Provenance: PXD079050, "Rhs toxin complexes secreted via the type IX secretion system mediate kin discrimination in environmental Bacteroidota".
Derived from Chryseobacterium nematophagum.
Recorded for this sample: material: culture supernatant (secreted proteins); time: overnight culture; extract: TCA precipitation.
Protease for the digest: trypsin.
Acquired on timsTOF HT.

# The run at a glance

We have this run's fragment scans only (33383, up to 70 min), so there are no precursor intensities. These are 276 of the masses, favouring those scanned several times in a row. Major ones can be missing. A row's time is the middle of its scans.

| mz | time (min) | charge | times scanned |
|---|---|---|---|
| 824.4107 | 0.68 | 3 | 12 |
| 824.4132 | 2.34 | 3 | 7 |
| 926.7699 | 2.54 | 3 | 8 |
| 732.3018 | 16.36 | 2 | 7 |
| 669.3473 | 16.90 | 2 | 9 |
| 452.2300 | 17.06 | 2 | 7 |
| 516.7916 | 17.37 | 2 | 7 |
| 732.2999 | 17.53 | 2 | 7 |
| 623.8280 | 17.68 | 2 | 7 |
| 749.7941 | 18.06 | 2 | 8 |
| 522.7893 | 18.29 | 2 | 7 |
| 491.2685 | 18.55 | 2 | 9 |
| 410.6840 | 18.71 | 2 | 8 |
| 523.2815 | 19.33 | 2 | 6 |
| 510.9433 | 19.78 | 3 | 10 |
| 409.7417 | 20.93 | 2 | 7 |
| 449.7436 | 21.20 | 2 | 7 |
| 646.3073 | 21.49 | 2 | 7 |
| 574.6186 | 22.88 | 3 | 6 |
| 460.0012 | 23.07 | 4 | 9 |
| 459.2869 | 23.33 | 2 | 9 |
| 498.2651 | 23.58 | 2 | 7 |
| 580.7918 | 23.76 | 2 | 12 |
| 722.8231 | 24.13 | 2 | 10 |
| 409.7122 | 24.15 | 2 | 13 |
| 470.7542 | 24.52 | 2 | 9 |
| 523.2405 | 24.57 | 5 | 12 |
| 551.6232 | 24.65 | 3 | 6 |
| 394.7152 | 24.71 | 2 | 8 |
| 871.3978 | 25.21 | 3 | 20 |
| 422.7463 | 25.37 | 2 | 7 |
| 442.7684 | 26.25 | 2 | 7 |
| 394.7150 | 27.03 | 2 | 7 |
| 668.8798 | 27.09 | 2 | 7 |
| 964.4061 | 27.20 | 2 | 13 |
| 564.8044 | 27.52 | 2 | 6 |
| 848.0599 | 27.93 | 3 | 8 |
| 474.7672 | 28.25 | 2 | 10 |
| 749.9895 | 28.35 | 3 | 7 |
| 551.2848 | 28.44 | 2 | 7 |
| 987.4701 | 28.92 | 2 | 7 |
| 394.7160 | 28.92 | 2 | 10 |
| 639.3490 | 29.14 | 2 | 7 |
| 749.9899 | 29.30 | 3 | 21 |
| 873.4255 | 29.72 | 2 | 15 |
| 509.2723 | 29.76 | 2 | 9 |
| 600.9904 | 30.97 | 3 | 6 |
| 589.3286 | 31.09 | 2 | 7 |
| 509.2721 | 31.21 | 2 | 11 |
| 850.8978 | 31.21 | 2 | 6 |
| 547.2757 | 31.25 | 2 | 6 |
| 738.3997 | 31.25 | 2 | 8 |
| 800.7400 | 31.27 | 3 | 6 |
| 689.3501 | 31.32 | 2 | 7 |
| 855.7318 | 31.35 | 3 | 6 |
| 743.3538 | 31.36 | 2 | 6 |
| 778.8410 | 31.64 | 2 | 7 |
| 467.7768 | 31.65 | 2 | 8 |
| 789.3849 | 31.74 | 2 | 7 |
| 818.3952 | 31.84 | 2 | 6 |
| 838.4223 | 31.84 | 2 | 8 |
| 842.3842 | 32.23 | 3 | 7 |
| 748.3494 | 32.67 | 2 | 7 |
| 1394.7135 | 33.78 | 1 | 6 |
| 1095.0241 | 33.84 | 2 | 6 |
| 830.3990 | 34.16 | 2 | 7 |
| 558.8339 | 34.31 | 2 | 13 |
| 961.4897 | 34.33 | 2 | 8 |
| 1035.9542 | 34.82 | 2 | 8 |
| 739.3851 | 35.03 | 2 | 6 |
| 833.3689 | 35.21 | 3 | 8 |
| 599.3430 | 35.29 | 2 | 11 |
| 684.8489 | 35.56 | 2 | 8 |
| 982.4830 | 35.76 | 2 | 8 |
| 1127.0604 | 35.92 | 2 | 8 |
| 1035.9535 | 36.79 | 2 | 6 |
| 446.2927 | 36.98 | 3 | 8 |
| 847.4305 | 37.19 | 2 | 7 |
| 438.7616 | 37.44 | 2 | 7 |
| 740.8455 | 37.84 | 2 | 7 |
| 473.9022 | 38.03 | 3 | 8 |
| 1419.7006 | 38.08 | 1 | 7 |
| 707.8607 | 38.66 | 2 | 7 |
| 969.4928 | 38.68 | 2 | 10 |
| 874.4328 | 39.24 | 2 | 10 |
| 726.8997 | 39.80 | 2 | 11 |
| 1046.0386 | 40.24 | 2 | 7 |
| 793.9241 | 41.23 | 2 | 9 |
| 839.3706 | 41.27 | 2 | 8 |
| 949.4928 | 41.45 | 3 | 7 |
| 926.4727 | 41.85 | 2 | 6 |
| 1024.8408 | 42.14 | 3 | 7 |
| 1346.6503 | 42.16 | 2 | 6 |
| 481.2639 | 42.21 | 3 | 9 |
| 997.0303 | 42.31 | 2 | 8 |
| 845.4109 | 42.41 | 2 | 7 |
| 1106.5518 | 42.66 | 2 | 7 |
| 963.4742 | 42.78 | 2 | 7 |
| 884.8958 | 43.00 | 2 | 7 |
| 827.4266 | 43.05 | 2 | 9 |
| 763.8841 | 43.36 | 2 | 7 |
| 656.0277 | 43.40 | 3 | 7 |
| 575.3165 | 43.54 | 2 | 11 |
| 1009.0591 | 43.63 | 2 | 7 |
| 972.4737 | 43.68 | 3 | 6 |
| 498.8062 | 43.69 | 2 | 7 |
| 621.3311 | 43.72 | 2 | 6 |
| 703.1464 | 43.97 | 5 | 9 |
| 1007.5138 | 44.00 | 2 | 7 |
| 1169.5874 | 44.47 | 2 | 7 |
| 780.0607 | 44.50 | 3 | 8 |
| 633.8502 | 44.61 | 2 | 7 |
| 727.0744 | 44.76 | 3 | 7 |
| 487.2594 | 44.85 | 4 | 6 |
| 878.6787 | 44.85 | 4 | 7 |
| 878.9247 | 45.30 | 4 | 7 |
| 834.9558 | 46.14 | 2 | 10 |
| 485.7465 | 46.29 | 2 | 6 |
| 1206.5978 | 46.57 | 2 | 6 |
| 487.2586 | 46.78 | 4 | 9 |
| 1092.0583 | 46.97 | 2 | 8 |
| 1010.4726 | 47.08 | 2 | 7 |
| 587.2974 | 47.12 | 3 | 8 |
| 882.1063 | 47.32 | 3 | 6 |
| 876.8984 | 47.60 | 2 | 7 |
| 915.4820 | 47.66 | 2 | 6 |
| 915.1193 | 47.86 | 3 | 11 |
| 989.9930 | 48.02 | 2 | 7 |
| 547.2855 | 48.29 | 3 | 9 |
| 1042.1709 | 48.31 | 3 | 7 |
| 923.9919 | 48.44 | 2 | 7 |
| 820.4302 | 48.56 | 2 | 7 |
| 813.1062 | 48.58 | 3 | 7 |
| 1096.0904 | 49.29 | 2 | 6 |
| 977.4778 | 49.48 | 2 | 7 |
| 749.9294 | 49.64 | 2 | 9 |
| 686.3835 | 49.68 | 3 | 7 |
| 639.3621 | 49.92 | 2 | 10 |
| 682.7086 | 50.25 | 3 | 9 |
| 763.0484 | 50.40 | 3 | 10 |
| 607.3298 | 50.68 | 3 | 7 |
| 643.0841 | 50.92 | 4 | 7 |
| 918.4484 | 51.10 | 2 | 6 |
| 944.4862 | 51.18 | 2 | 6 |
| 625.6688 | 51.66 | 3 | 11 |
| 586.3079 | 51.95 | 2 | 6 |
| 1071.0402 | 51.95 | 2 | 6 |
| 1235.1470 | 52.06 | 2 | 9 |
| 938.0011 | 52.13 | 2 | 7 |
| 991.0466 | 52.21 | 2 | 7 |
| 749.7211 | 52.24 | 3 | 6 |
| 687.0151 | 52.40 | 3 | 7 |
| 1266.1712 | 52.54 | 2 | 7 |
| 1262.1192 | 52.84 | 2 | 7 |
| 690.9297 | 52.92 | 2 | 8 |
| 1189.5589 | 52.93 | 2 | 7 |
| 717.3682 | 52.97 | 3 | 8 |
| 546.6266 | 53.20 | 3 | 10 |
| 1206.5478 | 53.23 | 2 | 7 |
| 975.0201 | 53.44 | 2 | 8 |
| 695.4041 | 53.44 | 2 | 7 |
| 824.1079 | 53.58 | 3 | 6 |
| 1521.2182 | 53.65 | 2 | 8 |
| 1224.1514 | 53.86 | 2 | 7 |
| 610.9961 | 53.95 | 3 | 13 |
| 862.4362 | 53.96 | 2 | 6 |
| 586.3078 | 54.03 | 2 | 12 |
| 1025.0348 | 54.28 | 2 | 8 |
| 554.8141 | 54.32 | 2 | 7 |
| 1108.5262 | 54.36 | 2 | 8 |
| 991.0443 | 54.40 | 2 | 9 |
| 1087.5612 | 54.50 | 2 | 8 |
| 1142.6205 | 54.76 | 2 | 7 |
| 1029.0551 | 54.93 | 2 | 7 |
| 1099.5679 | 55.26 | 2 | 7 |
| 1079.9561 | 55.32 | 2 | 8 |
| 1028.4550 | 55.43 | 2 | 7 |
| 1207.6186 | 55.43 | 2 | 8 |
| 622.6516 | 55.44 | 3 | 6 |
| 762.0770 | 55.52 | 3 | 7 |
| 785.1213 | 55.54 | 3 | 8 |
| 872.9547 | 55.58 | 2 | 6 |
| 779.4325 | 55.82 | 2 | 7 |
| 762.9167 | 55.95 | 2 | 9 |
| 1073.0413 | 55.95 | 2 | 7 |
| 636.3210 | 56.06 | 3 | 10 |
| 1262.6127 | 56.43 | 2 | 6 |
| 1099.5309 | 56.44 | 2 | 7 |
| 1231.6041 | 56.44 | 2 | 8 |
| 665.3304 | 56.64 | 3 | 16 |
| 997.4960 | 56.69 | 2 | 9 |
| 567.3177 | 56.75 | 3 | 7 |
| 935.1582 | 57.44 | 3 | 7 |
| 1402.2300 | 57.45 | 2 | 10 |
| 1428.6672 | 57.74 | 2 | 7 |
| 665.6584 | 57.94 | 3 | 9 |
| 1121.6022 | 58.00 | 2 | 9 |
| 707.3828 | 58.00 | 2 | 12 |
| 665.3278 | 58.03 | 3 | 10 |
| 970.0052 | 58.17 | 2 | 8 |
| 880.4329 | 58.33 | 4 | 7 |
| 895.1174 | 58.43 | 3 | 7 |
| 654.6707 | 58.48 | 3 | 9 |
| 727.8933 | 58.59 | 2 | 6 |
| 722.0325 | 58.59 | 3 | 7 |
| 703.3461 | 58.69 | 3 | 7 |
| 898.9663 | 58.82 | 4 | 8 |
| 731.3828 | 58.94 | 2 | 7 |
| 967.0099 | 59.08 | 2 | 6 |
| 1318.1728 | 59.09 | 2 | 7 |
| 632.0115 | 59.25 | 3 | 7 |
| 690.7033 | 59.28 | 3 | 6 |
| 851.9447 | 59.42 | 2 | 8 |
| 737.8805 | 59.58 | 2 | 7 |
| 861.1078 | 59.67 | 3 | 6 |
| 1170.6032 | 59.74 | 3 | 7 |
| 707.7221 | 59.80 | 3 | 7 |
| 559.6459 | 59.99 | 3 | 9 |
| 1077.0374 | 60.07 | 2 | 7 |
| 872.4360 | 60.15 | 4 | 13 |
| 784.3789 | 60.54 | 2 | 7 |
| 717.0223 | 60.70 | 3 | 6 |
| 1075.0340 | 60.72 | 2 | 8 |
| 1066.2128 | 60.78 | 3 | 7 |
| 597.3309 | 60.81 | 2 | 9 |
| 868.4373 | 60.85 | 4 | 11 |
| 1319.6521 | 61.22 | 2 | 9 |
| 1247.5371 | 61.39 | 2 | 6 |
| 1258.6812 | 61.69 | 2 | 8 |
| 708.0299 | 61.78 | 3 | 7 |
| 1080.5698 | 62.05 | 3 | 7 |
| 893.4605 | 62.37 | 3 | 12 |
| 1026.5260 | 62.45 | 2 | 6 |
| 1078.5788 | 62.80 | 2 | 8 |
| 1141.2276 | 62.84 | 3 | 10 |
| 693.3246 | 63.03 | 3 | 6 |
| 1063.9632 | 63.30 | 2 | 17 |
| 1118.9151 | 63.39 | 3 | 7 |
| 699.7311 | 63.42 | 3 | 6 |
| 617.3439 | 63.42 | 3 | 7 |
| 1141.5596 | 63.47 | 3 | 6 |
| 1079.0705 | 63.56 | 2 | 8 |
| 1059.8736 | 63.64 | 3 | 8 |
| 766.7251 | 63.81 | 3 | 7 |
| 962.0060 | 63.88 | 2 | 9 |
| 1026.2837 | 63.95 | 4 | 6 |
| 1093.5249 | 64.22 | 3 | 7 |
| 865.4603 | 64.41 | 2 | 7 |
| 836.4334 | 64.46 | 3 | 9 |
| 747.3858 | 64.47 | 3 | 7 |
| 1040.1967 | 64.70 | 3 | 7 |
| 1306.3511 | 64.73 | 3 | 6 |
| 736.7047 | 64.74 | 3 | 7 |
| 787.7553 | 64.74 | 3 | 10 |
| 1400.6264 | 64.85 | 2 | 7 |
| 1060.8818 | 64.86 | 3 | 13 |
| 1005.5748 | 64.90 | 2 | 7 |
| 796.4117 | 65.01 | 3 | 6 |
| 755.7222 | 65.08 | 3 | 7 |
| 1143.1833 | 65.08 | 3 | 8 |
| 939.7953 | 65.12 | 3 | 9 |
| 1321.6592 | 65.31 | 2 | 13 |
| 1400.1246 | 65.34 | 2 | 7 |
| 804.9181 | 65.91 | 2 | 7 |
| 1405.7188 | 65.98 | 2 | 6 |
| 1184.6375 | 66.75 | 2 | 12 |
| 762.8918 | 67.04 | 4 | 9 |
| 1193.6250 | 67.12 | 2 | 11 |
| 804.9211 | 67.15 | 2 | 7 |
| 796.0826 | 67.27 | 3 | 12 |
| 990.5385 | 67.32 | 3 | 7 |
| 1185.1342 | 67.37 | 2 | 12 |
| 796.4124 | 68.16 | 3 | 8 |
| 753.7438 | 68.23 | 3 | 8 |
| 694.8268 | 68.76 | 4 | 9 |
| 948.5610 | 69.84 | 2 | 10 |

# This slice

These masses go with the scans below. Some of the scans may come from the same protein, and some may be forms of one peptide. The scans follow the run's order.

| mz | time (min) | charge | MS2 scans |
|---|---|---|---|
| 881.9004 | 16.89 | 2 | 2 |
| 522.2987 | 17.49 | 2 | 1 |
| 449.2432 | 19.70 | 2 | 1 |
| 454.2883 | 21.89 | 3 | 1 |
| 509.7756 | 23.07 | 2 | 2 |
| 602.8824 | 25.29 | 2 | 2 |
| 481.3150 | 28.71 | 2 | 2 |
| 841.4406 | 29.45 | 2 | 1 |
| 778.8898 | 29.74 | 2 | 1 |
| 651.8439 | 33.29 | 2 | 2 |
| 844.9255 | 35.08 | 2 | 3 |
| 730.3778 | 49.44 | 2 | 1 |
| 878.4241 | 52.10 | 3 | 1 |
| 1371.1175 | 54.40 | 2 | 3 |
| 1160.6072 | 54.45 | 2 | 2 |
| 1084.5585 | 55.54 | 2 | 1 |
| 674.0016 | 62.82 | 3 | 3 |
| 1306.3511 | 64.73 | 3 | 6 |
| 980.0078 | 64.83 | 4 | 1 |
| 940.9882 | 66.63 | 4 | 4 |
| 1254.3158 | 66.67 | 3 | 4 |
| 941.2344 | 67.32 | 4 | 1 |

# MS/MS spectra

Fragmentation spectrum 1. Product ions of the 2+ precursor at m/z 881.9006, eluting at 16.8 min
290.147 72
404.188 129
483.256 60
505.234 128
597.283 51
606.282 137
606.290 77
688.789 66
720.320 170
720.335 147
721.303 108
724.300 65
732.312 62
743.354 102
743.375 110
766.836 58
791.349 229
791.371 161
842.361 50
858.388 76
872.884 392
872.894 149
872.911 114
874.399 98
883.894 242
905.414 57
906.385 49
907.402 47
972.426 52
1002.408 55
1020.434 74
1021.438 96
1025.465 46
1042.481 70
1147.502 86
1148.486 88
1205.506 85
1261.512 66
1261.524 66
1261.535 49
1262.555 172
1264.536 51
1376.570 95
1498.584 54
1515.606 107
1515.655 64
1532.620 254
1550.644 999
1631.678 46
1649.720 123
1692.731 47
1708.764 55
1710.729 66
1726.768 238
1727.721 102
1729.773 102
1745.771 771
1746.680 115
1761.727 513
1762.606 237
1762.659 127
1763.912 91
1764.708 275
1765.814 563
Fragment annotation: 290.15 (y2), 404.19 (y3), 483.26 (b5-H2O), 505.23 (y4), 606.28 (y5), 688.79 (y13 2+), 720.32 (y6), 732.31 (y14 2+), 743.38 (b8), 791.37 (y7), 872.89 (parent-H2O 2+), 906.39 (y8), 972.43 (b10), 1002.41 (y9-H2O), 1020.43 (y9), 1025.47 (b11-H2O), 1148.49 (y10), 1205.51 (y11), 1262.56 (y12), 1376.57 (y13), 1532.62 (y15-H2O), 1550.64 (y15), 1631.68 (y16-H2O), 1649.72 (y16)
ID: IVSSNGGQNN(deam)ANTTNDR
Conf.: possible
Next best: IVSSNGGQN(deam)NANTTNDR (possible)
Too few site-determining ions to place the modification firmly.
From: Insulinase family protein (D1632_15185, A0A3M7LA97)

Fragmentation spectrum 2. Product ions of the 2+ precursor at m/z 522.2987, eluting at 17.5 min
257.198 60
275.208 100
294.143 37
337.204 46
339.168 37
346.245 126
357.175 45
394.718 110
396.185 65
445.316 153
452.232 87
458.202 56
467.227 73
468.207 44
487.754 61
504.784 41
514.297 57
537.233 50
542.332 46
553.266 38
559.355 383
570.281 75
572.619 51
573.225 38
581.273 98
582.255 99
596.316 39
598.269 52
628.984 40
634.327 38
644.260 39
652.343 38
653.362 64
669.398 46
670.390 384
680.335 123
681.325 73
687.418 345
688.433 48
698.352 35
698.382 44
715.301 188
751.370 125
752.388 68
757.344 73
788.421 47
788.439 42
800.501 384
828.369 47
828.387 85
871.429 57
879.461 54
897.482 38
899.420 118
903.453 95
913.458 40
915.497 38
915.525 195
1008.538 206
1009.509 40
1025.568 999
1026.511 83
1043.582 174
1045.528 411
Fragment annotation: 257.20 (y2-H2O), 275.21 (y2), 339.17 (b3-H2O), 346.25 (y3), 357.18 (b3), 445.32 (y4), 467.23 (b4-H2O), 468.21 (b4-NH3), 542.33 (y5-NH3), 559.36 (y5), 581.27 (b5-H2O), 582.26 (b5-NH3), 670.39 (y6-NH3), 680.34 (b6-H2O), 681.33 (b6-NH3), 687.42 (y6), 698.35 (b6), 751.37 (b7-H2O), 800.50 (y7), 879.46 (b8-H2O), 897.48 (b8), 915.53 (y8), 1043.58 (parent)
ID: QDIQNVAKK
Conf.: confident
From: Insulinase family protein (D1632_15185, A0A3M7LA97)

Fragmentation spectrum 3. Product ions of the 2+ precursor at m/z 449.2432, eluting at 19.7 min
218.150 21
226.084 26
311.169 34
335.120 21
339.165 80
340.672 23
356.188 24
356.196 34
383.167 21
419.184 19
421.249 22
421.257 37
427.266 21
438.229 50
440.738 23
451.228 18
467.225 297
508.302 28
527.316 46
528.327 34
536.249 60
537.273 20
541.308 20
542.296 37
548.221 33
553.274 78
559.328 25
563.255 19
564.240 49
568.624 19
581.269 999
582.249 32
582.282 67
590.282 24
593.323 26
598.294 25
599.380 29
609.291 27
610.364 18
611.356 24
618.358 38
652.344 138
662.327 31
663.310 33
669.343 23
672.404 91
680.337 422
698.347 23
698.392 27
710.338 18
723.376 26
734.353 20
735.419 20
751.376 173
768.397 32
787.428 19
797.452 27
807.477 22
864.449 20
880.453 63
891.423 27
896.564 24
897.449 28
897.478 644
Fragment annotation: 218.15 (y2), 226.08 (b2), 311.17 (a3), 339.17 (b3), 356.20 (internal IQN), 467.23 (b4), 542.30 (y5-NH3), 553.27 (a5), 563.26 (b5-H2O), 564.24 (b5-NH3), 581.27 (b5), 652.34 (a6), 662.33 (b6-H2O), 663.31 (b6-NH3), 672.40 (y6), 680.34 (b6), 723.38 (a7), 734.35 (b7-NH3), 751.38 (b7), 897.48 (parent)
ID: QD(-h2o)IQNVAK
Conf.: likely
From: Insulinase family protein (D1632_15185, A0A3M7LA97), if the peptide is right

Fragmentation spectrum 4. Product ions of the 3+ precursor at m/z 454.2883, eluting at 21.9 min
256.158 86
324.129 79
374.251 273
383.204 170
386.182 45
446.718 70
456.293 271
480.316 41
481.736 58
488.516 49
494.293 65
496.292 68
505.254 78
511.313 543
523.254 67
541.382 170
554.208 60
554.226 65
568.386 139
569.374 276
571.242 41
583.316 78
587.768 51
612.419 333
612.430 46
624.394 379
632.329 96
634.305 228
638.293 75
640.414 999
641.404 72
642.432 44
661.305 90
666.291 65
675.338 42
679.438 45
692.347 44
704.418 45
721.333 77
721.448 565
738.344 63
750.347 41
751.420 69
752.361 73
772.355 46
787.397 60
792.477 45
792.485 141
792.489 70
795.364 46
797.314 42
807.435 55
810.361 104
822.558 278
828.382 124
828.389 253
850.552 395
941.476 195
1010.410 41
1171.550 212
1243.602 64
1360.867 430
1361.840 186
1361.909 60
Fragment annotation: 256.16 (y4 2+), 374.25 (y3), 456.29 (b4), 511.31 (y4), 541.38 (a5), 569.37 (b5), 612.42 (a6), 624.39 (y5), 640.41 (b6), 704.42 (y6-NH3), 721.45 (y6), 792.49 (y7), 822.56 (a8), 850.55 (b8)
ID: SRVILAPLHAKR
Conf.: confident
From: DUF3467 domain-containing protein (D1631_16835, A0A3M7L7V4)

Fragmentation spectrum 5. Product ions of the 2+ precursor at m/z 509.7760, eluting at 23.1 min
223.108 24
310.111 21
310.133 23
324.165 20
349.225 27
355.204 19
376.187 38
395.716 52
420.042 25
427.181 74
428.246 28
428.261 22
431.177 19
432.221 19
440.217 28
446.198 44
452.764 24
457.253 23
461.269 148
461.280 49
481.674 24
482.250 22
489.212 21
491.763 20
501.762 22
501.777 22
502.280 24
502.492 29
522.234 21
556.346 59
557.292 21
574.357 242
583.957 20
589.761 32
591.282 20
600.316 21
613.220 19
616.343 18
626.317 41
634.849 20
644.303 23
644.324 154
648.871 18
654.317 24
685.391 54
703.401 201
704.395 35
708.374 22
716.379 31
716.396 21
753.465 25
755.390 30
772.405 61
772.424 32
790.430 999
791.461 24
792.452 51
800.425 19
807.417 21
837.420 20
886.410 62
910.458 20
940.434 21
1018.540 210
Fragment annotation: 395.72 (y7 2+), 427.18 (b4-H2O), 461.27 (y4), 556.35 (y5-H2O), 574.36 (y5), 685.39 (y6-H2O), 703.40 (y6), 772.42 (y7-H2O), 790.43 (y7), 1018.54 (parent)
ID: DLSEIDKAK
Conf.: confident
From: Uncharacterized protein (D1631_09590, A0A3M7LB99)

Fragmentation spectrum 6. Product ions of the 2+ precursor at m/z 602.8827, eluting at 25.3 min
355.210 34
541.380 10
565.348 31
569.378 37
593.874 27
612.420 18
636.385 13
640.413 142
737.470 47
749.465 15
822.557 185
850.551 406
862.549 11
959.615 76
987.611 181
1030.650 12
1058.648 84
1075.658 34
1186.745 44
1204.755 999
Against scan 4, the neutral mass is about 156.09 Da lighter. Recurring here: that scan's b5, b6 and b8. Moved by the same mass: that scan's y6 to 565.35 (y5 here), y7 to 636.39 (y6 here).
Fragment annotation: 355.21 (y3), 541.38 (a5), 565.35 (y5), 569.38 (b5), 593.87 (parent-H2O 2+), 612.42 (a6), 636.39 (y6), 640.41 (b6), 737.47 (b7), 749.47 (y7), 822.56 (a8), 850.55 (b8), 862.55 (y8), 959.62 (a9), 987.61 (b9), 1030.65 (a10), 1058.65 (b10), 1204.76 (parent)
ID: SRVILAPLHAK
Conf.: confident
From: DUF3467 domain-containing protein (D1631_16835, A0A3M7L7V4)

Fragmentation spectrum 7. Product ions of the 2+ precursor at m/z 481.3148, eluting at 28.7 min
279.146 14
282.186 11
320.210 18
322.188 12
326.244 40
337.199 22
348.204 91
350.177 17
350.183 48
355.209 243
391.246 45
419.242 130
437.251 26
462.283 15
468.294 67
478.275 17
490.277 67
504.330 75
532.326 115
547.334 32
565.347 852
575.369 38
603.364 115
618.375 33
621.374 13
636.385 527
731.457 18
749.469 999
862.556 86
Against scan 6, this peptide measures about 243.14 Da lighter. Recurring here: that scan's y3, y5, y6, y7 and y8. Shifted by that mass: scan 6's b5 to 326.24 (b3 here).
Fragment annotation: 322.19 (internal LHA), 326.24 (b3), 337.20 (y3-H2O), 348.20 (internal PLH), 355.21 (y3), 419.24 (internal APLH), 468.29 (y4), 565.35 (y5), 636.39 (y6), 749.47 (y7), 862.56 (y8)
ID: VILAPLHAK
Conf.: confident
From: DUF3467 domain-containing protein (D1631_16835, A0A3M7L7V4)

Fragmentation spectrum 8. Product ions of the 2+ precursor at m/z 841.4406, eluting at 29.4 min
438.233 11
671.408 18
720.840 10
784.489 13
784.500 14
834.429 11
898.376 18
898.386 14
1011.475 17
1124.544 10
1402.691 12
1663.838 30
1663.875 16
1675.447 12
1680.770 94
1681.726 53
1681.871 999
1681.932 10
Fragment annotation: 438.23 (y3), 671.41 (b6), 720.84 (y12 2+), 784.49 (b7), 898.38 (y7), 1124.54 (y9)
ID: KLQTSLISEEDYQK
Conf.: probable
From: Insulinase family protein (D1632_15185, A0A3M7LA97)

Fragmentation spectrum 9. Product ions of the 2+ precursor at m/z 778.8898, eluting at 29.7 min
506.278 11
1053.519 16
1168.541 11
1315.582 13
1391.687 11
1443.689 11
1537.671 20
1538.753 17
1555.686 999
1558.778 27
Fragment annotation: 1315.58 (y12), 1391.69 (b13), 1443.69 (y13)
ID: IKTSNTGMDSEVKF
Conf.: possible
From: Uncharacterized protein (D1631_09590, A0A3M7LB99), if the peptide is right

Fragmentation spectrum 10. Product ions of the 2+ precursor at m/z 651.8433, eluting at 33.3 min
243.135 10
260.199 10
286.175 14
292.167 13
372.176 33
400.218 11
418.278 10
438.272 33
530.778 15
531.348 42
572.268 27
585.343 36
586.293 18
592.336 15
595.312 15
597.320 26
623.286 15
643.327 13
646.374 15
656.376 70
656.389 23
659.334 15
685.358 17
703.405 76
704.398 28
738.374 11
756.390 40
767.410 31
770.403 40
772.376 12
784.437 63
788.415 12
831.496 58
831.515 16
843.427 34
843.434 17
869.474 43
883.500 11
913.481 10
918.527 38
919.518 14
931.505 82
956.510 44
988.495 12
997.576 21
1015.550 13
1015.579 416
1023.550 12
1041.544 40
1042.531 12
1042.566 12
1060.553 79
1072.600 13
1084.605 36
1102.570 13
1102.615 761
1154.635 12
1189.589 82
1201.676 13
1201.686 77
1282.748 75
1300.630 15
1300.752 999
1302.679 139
Fragment annotation: 243.14 (b2), 372.18 (b3), 438.27 (y3), 530.78 (y8 2+), 585.34 (y4), 586.29 (y9-H2O 2+), 643.33 (parent-NH3 2+), 656.38 (y5), 767.41 (y6-NH3), 784.44 (y6), 931.51 (y7), 1042.53 (y8-H2O), 1060.55 (y8), 1189.59 (y9), 1302.68 (parent)
ID: LEEFQAFYKK
Conf.: probable
From: Insulinase family protein (D1632_15185, A0A3M7LA97)

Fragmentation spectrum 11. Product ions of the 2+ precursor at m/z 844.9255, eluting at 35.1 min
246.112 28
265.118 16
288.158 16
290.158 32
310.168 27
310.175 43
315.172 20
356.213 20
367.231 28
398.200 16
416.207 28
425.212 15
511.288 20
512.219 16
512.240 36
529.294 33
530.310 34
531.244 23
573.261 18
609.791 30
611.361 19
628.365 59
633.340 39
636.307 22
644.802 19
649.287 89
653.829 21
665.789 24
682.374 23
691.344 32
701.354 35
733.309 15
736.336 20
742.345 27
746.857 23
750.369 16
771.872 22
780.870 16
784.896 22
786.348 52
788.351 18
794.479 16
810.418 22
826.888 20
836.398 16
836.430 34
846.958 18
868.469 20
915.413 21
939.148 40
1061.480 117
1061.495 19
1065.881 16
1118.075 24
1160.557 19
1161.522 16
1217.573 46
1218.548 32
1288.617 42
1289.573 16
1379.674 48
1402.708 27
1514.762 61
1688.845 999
Fragment annotation: 288.16 (b3), 310.18 (y2), 511.29 (b6-H2O), 512.24 (y4), 529.29 (b6), 531.24 (y8 2+), 628.37 (b7), 644.80 (y11 2+), 649.29 (y5), 701.35 (y12 2+), 771.87 (b14 2+), 786.35 (y6), 836.40 (parent-NH3 2+), 1061.48 (y8), 1160.56 (y9), 1217.57 (y10), 1288.62 (y11), 1379.67 (b13), 1514.76 (y13), 1688.85 (parent)
ID: SSILAGVFQHHSDYK
Conf.: confident
From: Uncharacterized protein (D1631_09590, A0A3M7LB99)

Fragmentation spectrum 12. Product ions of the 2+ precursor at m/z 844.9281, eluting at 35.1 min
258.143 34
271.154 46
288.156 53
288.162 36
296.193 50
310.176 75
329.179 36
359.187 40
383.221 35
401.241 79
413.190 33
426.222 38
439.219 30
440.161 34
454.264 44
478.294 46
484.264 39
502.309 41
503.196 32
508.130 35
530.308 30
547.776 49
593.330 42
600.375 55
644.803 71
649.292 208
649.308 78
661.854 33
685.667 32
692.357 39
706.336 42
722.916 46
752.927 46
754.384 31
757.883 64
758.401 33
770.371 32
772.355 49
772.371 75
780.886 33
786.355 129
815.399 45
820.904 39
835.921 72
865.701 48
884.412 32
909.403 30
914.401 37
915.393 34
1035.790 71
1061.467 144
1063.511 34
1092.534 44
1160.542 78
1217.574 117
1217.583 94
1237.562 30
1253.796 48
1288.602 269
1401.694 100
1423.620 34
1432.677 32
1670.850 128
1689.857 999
Same precursor as scan 11 and at about the same time. The peaks in common include that scan's y2, y5, y6, y8, y9, y10, y11 and y11 2+.
Fragment annotation: 288.16 (b3), 310.18 (y2), 383.22 (b4-H2O), 401.24 (b4), 413.19 (internal FQH), 454.26 (b5-H2O), 644.80 (y11 2+), 649.29 (y5), 692.36 (y12-H2O 2+), 757.88 (y13 2+), 786.36 (y6), 835.92 (parent-H2O 2+), 914.40 (y7), 1061.47 (y8), 1160.54 (y9), 1217.57 (y10), 1288.60 (y11), 1401.69 (y12)
ID: SSILAGVFQHHSDYK
Conf.: confident
From: Uncharacterized protein (D1631_09590, A0A3M7LB99)

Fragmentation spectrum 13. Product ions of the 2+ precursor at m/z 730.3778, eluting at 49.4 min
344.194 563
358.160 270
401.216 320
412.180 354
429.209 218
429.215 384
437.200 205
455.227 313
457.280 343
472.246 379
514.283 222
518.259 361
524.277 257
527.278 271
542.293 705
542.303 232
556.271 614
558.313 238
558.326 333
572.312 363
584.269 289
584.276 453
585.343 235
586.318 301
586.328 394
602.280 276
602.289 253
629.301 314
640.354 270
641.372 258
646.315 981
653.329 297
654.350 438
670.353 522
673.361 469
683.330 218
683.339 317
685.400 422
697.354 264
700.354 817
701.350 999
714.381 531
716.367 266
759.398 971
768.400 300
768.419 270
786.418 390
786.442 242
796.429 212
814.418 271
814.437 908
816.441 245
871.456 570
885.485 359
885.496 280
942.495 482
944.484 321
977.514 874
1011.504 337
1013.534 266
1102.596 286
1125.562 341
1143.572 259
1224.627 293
Fragment annotation: 344.19 (internal PFV), 358.16 (b3), 429.21 (internal SNVQ), 437.20 (b4-H2O), 457.28 (internal PFVL), 518.26 (y5), 584.27 (b5-H2O), 585.34 (internal PFVLGA), 602.28 (b5), 646.32 (y7), 683.34 (b6-H2O), 701.35 (b6), 759.40 (y8), 786.44 (a7), 796.43 (b7-H2O), 814.44 (b7), 871.46 (b8), 942.50 (b9), 1011.50 (b10-H2O), 1102.60 (y11), 1125.56 (b11-H2O), 1143.57 (b11), 1224.63 (b12-H2O)
ID: EVEPFVLGASNVQA
Conf.: confident
From: DUF3467 domain-containing protein (D1631_16835, A0A3M7L7V4)

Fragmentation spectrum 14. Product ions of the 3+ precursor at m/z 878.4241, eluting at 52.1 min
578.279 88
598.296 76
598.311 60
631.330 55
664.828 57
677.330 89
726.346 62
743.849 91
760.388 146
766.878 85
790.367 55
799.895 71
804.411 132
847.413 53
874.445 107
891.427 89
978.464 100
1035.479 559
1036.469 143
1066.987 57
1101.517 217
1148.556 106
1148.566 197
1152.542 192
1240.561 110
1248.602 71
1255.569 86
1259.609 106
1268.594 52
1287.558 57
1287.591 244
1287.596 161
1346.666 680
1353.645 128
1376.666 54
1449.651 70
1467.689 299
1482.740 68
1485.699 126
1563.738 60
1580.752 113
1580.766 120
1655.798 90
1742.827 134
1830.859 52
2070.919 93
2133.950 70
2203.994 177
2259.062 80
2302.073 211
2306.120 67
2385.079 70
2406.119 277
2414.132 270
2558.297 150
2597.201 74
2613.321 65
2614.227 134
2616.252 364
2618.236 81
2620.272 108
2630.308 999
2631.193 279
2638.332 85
Fragment annotation: 664.83 (y13-H2O 2+), 760.39 (y7), 766.88 (y14 2+), 799.90 (b13 2+), 891.43 (y8), 978.46 (y9), 1035.48 (y10), 1101.52 (b9), 1148.57 (y11), 1287.59 (b10), 1346.67 (y13), 1467.69 (b12-H2O), 1485.70 (b12), 1580.77 (b13-H2O), 1655.80 (b14), 1742.83 (b15), 2259.06 (y20), 2406.12 (y21)
ID: NLFTNHPYNWPTIGSMEDLNAAK
Conf.: probable
From: Insulinase family protein (D1632_15185, A0A3M7LA97)

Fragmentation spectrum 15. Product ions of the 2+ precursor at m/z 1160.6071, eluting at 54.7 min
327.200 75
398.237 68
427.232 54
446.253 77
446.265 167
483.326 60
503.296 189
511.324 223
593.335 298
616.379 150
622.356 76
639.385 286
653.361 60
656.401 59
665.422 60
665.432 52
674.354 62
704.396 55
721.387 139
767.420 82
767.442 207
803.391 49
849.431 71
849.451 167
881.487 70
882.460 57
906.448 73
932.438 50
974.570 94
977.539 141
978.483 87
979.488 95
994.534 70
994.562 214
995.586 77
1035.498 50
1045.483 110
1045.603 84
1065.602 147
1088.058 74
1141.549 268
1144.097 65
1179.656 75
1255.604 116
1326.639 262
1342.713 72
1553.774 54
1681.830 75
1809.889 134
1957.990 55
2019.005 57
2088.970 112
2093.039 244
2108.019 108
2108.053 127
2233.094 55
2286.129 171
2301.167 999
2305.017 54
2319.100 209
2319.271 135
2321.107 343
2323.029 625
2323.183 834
Fragment annotation: 327.20 (b3), 398.24 (b4), 427.23 (internal NALQ), 446.27 (y4), 511.32 (b5), 593.34 (y5), 622.36 (b6-NH3), 639.39 (b6), 721.39 (y6), 767.44 (b7), 849.45 (y7), 881.49 (b8), 977.54 (b9-NH3), 978.48 (y8), 979.49 (y8 isotope), 994.56 (b9), 1065.60 (b10), 1141.55 (y9), 1179.66 (b11), 1255.60 (y10), 1326.64 (y11), 1342.71 (b12), 1553.77 (y13), 1681.83 (y14), 1809.89 (y15), 2108.05 (y18)
ID: VLNALQQNIANYEQQFGEIK
Conf.: confident
From: DUF3467 domain-containing protein (D1631_16835, A0A3M7L7V4)
Likely co-fragmented peptide: AFLEVNEEGSEAAASTVISIAGR, 2+, precursor 1161.10. Ions: 503.30 (y5), 616.38 (y6), 674.35 (b6), 803.39 (b7), 932.44 (b8), 974.57 (y10), 1045.60 (y11), 2019.01 (b20)

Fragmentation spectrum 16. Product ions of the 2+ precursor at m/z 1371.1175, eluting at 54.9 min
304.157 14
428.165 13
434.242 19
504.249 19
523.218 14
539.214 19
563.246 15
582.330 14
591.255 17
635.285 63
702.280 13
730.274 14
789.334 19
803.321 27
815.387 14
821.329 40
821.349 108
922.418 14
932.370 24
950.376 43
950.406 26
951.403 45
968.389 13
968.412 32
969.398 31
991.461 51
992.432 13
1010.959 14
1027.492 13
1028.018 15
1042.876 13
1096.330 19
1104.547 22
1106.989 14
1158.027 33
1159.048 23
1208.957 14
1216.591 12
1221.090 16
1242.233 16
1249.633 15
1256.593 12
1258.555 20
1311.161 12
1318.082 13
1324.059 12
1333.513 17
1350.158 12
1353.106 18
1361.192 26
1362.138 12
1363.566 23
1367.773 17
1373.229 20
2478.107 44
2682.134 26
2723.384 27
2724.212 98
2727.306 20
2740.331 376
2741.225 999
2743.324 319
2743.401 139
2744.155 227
Fragment annotation: 304.16 (y2), 504.25 (y4), 563.25 (a4), 591.26 (b4), 635.29 (y5), 702.28 (b5-H2O), 803.32 (b6-H2O), 821.33 (b6), 821.35 (y6), 950.41 (b7-H2O), 968.41 (b7), 991.46 (y8), 1104.55 (y9), 1363.57 (b11-NH3), 2741.23 (parent)
ID: TYYYETFPSNNEQLGLWMEAER
Conf.: probable
From: Insulinase family protein (D1632_15185, A0A3M7LA97)

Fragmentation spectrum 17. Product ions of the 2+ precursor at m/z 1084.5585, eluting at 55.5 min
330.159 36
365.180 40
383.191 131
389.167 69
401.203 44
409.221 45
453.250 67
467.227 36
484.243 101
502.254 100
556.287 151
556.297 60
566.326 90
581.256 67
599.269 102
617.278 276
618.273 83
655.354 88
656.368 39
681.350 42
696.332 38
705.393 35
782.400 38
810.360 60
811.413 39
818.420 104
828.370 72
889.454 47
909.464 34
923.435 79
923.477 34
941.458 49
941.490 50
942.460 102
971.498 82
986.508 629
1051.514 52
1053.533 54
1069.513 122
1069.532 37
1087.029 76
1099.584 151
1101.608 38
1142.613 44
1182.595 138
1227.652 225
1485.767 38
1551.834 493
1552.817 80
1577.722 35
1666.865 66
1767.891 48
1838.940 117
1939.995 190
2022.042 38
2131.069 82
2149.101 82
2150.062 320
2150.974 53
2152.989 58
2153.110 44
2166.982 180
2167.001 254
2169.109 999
Fragment annotation: 383.19 (b4-H2O), 389.17 (internal TATD), 401.20 (b4), 409.22 (y3), 484.24 (b5-H2O), 502.25 (b5), 556.29 (y4), 566.33 (internal PNIQL), 599.27 (b6-H2O), 617.28 (b6), 655.35 (y5), 810.36 (b8-H2O), 818.42 (y6), 828.37 (b8), 889.45 (y7), 923.44 (b9-H2O), 941.46 (b9), 986.51 (y8), 1051.51 (b10-H2O), 1069.51 (b10), 1099.58 (y9), 1182.60 (b11), 1227.65 (y10), 1551.83 (y13), 1666.87 (y14), 1767.89 (y15), 1838.94 (y16), 1940.00 (y17), 2022.04 (y18-NH3)
ID: EVTATDPNIQLPAYVFAYR
Conf.: confident
From: Insulinase family protein (D1632_15185, A0A3M7LA97)

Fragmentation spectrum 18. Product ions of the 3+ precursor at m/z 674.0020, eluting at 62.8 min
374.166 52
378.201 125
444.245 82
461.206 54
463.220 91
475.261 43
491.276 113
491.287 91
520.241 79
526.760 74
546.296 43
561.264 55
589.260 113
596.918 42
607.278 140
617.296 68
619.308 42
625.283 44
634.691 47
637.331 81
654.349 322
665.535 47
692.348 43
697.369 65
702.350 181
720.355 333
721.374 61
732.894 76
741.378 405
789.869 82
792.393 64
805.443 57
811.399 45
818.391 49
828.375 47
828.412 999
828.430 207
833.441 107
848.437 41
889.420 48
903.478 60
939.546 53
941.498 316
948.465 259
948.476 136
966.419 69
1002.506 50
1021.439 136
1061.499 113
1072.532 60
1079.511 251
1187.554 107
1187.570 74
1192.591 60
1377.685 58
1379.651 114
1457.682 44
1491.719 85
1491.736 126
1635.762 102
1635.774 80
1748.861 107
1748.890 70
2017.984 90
Fragment annotation: 378.20 (y4), 463.22 (internal DAYI), 491.29 (y5), 589.26 (b5-H2O), 607.28 (b5), 637.33 (y6-NH3), 654.35 (y6), 702.35 (b6-H2O), 720.36 (b6), 741.38 (y7), 805.44 (a7), 811.40 (y8-NH3), 828.41 (y8), 833.44 (b7), 941.50 (y9), 948.47 (b8), 1061.50 (b9-H2O), 1072.53 (y10), 1079.51 (b9), 1187.55 (y11), 1192.59 (b10)
ID: EKDAYILDMLSSYLSSGK
Conf.: confident
From: Insulinase family protein (D1632_15185, A0A3M7LA97)

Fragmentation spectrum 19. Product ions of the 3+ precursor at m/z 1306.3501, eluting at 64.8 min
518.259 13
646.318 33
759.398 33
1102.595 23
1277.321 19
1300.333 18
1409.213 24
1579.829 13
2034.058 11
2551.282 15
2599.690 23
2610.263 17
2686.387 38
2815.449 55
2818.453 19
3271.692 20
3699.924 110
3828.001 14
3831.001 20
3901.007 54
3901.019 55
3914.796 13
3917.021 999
Against scan 13, the neutral mass is about 2457.29 Da heavier. The peaks in common include that scan's y5, y7, y8 and y11. Shifted by that mass: that scan's b3 to 2815.45 (b24 here), b7 to 3271.69 (b28 here).
Fragment annotation: 518.26 (y5), 646.32 (y7), 759.40 (y8), 1102.60 (y11), 1300.33 (parent-H2O 3+), 1579.83 (b27 2+), 2034.06 (y19), 2686.39 (b23), 2815.45 (b24), 3271.69 (b28), 3699.92 (b33), 3828.00 (b34), 3917.02 (parent)
ID: RVLNALQQNIANYEQQFGEIKEVEPFVLGASNVQA
Conf.: possible
From: DUF3467 domain-containing protein (D1631_16835, A0A3M7L7V4), if the peptide is right

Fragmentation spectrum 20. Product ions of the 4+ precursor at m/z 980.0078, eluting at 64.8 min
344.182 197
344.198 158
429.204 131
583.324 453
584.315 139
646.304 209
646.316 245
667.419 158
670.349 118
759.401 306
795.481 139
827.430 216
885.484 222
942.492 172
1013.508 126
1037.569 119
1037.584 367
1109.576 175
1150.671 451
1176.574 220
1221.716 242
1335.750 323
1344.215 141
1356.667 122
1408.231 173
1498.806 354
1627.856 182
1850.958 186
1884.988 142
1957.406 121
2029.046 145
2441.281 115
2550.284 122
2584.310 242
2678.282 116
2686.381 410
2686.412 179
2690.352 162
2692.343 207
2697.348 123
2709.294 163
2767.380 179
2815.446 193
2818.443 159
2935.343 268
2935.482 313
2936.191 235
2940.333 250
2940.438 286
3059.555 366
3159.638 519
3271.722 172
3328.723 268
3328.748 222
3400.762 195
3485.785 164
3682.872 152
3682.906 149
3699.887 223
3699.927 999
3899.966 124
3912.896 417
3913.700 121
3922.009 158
Compared with scan 13, the neutral mass is about 2457.26 Da heavier. The peaks in common include scan 13's y7 and y8. Shifted by that mass: that scan's b3 to 2815.45 (b24 here), b5 to 3059.56 (b26 here), b7 to 3271.72 (b28 here), b8 to 3328.72 (b29 here).
Fragment annotation: 344.20 (internal PFV), 646.32 (y7), 667.42 (b6), 759.40 (y8), 795.48 (b7), 942.49 (b16 2+), 1037.58 (b9), 1150.67 (b10), 1221.72 (b11), 1335.75 (b12), 1408.23 (b24 2+), 1498.81 (b13), 1627.86 (b14), 2441.28 (b21-NH3), 2678.28 (y24-H2O), 2686.38 (b23), 2767.38 (y25), 2815.45 (b24), 3059.56 (b26), 3271.72 (b28), 3328.72 (b29), 3682.87 (b33-NH3), 3699.93 (b33)
ID: RVLNALQQNIANYEQQFGEIKEVEPFVLGASNVQA
Conf.: probable
From: DUF3467 domain-containing protein (D1631_16835, A0A3M7L7V4)

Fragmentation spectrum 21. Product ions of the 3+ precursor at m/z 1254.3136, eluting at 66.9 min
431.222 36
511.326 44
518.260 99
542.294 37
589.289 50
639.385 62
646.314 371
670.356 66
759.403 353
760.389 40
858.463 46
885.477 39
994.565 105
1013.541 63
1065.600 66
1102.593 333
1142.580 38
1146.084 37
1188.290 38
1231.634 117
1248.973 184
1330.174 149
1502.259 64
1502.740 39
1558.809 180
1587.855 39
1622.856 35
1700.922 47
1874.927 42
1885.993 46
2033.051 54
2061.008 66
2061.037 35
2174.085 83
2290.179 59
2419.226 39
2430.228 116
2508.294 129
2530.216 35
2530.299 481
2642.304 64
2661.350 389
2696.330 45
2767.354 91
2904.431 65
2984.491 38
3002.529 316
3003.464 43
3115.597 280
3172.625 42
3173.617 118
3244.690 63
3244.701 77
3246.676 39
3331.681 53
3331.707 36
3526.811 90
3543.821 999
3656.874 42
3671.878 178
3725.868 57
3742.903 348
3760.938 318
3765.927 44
Against scan 20, this peptide measures about 156.08 Da lighter. Shared peaks include scan 20's y7, y8 and y25. Shifted by that mass, divided by the ion's charge: scan 20's b6 to 511.33 (b5 here), b7 to 639.39 (b6 here), b10 to 994.57 (b9 here), b23 to 2530.30 (b22 here), b24 2+ to 1330.17 (b23 2+ here).
Fragment annotation: 431.22 (y4), 511.33 (b5), 518.26 (y5), 589.29 (y6), 639.39 (b6), 646.31 (y7), 759.40 (y8), 858.46 (y9), 994.57 (b9), 1065.60 (b10), 1102.59 (y11), 1142.58 (b20-H2O 2+), 1231.63 (y12), 1330.17 (b23 2+), 1587.86 (y15), 1700.92 (y16), 1874.93 (b16), 2061.01 (b18), 2174.09 (b19), 2290.18 (y21), 2419.23 (y22), 2530.30 (b22), 2642.30 (b23-NH3), 2696.33 (y24), 2767.35 (y25), 2984.49 (b26-H2O), 3002.53 (b26), 3115.60 (b27), 3172.63 (b28), 3173.62 (b28 isotope), 3526.81 (b32-NH3), 3543.82 (b32), 3671.88 (b33), 3760.94 (parent)
ID: VLNALQQNIANYEQQFGEIKEVEPFVLGASNVQA
Conf.: confident
From: DUF3467 domain-containing protein (D1631_16835, A0A3M7L7V4)

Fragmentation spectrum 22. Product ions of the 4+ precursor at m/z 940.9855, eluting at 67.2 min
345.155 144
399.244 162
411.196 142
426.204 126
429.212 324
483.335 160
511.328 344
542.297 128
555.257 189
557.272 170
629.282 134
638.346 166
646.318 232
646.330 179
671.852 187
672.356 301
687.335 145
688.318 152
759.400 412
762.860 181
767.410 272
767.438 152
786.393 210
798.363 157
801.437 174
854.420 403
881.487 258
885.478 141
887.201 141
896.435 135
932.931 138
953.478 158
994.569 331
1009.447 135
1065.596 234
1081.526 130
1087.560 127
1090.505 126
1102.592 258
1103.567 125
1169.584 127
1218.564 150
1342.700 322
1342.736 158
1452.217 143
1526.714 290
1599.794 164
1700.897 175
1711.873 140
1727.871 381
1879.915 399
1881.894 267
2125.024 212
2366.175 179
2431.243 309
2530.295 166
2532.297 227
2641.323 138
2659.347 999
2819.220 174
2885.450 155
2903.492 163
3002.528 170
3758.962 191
The same neutral mass as scan 21, at another charge and at about the same time. The peaks in common include that scan's b9, b10, b22, b26, y7, y8, y11 and y16.
Fragment annotation: 429.21 (internal SNVQ), 511.33 (b5), 629.28 (y7-NH3), 646.32 (y7), 759.40 (y8), 767.44 (b7), 881.49 (b8), 994.57 (b9), 1065.60 (b10), 1102.59 (y11), 1342.70 (b12), 1452.22 (b25 2+), 1599.79 (b14), 1700.90 (y16), 1727.87 (b15), 2431.24 (b21), 2530.30 (b22), 2641.32 (b23-H2O), 2659.35 (b23), 2885.45 (b25-H2O), 2903.49 (b25), 3002.53 (b26)
ID: VLNALQQNIANYEQQFGEIKEVEPFVLGASNVQA
Conf.: probable
From: DUF3467 domain-containing protein (D1631_16835, A0A3M7L7V4)

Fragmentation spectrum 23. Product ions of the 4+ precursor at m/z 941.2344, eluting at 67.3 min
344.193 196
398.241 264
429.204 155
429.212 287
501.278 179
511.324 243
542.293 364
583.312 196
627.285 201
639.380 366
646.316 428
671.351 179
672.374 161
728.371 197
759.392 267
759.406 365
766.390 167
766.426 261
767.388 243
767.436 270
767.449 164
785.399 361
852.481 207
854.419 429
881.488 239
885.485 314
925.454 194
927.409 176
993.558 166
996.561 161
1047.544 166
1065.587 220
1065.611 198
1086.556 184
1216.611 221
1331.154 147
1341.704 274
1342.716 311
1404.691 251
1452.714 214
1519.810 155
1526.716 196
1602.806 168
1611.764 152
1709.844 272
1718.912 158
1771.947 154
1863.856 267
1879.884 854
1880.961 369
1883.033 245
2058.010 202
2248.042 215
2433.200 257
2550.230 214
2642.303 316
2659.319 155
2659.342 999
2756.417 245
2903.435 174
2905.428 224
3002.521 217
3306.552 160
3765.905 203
Fragment annotation: 398.24 (b4), 429.21 (internal SNVQ), 511.32 (b5), 639.38 (b6), 646.32 (y7), 759.41 (y8), 767.44 (b7), 881.49 (b8), 1065.61 (b10), 1342.72 (b12), 1709.84 (b15-H2O), 1880.96 (parent 2+), 2642.30 (b23-NH3), 2659.34 (b23), 2756.42 (b24), 2903.44 (b25), 3002.52 (b26)
ID: VLNALQQNIANYEQQFGEIKEVEPFVLGASNVQA isolated at M+1
Conf.: possible
Next best: VLNALQQNIANYEQQ(deam)FGEIKEVEPFVLGASNVQA (unlikely); VLNALQQNIANYEQ(deam)QFGEIKEVEPFVLGASNVQA (unlikely)
From: DUF3467 domain-containing protein (D1631_16835, A0A3M7L7V4)

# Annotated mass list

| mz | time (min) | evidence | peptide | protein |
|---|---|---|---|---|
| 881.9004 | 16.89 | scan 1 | IVSSNGGQNN(deam)ANTTNDR (site uncertain) | Insulinase family protein (A0A3M7LA97) |
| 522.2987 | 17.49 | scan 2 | QDIQNVAKK | Insulinase family protein (A0A3M7LA97) |
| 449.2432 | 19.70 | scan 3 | QD(-h2o)IQNVAK (uncertain) | Insulinase family protein (A0A3M7LA97), if the peptide is right |
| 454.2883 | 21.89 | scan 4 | SRVILAPLHAKR | DUF3467 domain-containing protein (A0A3M7L7V4) |
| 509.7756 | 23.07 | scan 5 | DLSEIDKAK | Uncharacterized protein (A0A3M7LB99) |
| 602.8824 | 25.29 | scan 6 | SRVILAPLHAK | DUF3467 domain-containing protein (A0A3M7L7V4) |
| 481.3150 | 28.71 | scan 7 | VILAPLHAK | DUF3467 domain-containing protein (A0A3M7L7V4) |
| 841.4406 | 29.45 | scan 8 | KLQTSLISEEDYQK | Insulinase family protein (A0A3M7LA97) |
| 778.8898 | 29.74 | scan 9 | IKTSNTGMDSEVKF (uncertain) | Uncharacterized protein (A0A3M7LB99), if the peptide is right |
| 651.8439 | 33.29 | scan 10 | LEEFQAFYKK | Insulinase family protein (A0A3M7LA97) |
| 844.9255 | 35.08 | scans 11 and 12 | SSILAGVFQHHSDYK | Uncharacterized protein (A0A3M7LB99) |
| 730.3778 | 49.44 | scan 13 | EVEPFVLGASNVQA | DUF3467 domain-containing protein (A0A3M7L7V4) |
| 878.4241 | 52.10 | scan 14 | NLFTNHPYNWPTIGSMEDLNAAK | Insulinase family protein (A0A3M7LA97) |
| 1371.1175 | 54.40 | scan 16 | TYYYETFPSNNEQLGLWMEAER | Insulinase family protein (A0A3M7LA97) |
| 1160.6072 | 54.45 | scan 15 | VLNALQQNIANYEQQFGEIK | DUF3467 domain-containing protein (A0A3M7L7V4) |
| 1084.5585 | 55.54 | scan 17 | EVTATDPNIQLPAYVFAYR | Insulinase family protein (A0A3M7LA97) |
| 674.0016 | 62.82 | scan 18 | EKDAYILDMLSSYLSSGK | Insulinase family protein (A0A3M7LA97) |
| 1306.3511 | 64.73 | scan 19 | RVLNALQQNIANYEQQFGEIKEVEPFVLGASNVQA (uncertain) | DUF3467 domain-containing protein (A0A3M7L7V4), if the peptide is right |
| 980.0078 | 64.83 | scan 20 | RVLNALQQNIANYEQQFGEIKEVEPFVLGASNVQA | DUF3467 domain-containing protein (A0A3M7L7V4) |
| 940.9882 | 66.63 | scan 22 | VLNALQQNIANYEQQFGEIKEVEPFVLGASNVQA | DUF3467 domain-containing protein (A0A3M7L7V4) |
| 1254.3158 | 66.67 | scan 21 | VLNALQQNIANYEQQFGEIKEVEPFVLGASNVQA | DUF3467 domain-containing protein (A0A3M7L7V4) |
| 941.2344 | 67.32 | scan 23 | VLNALQQNIANYEQQFGEIKEVEPFVLGASNVQA isolated at M+1 (modification uncertain) | DUF3467 domain-containing protein (A0A3M7L7V4) |

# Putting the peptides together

- Scans 1, 2, 8, 10, 14, 16, 17 and 18: 8 peptides of Insulinase family protein (D1632_15185, A0A3M7LA97). These scans cover residues 90-128, 169-201, 253-271, 277-294, 350-363 and 412-420 of its 437 residues. Scan 3 may belong here too.
- Scans 4, 6, 7, 13, 15, 20, 21, 22 and 23: 7 peptides of DUF3467 domain-containing protein (D1631_16835, A0A3M7L7V4). These scans cover residues 56-101 of its 101 residues. Scan 19 may belong here too.
- Scans 5, 11 and 12: 2 peptides of Uncharacterized protein (D1631_09590, A0A3M7LB99). These scans cover residues 2-16 and 53-61 of its 121 residues. Scan 9 may belong here too.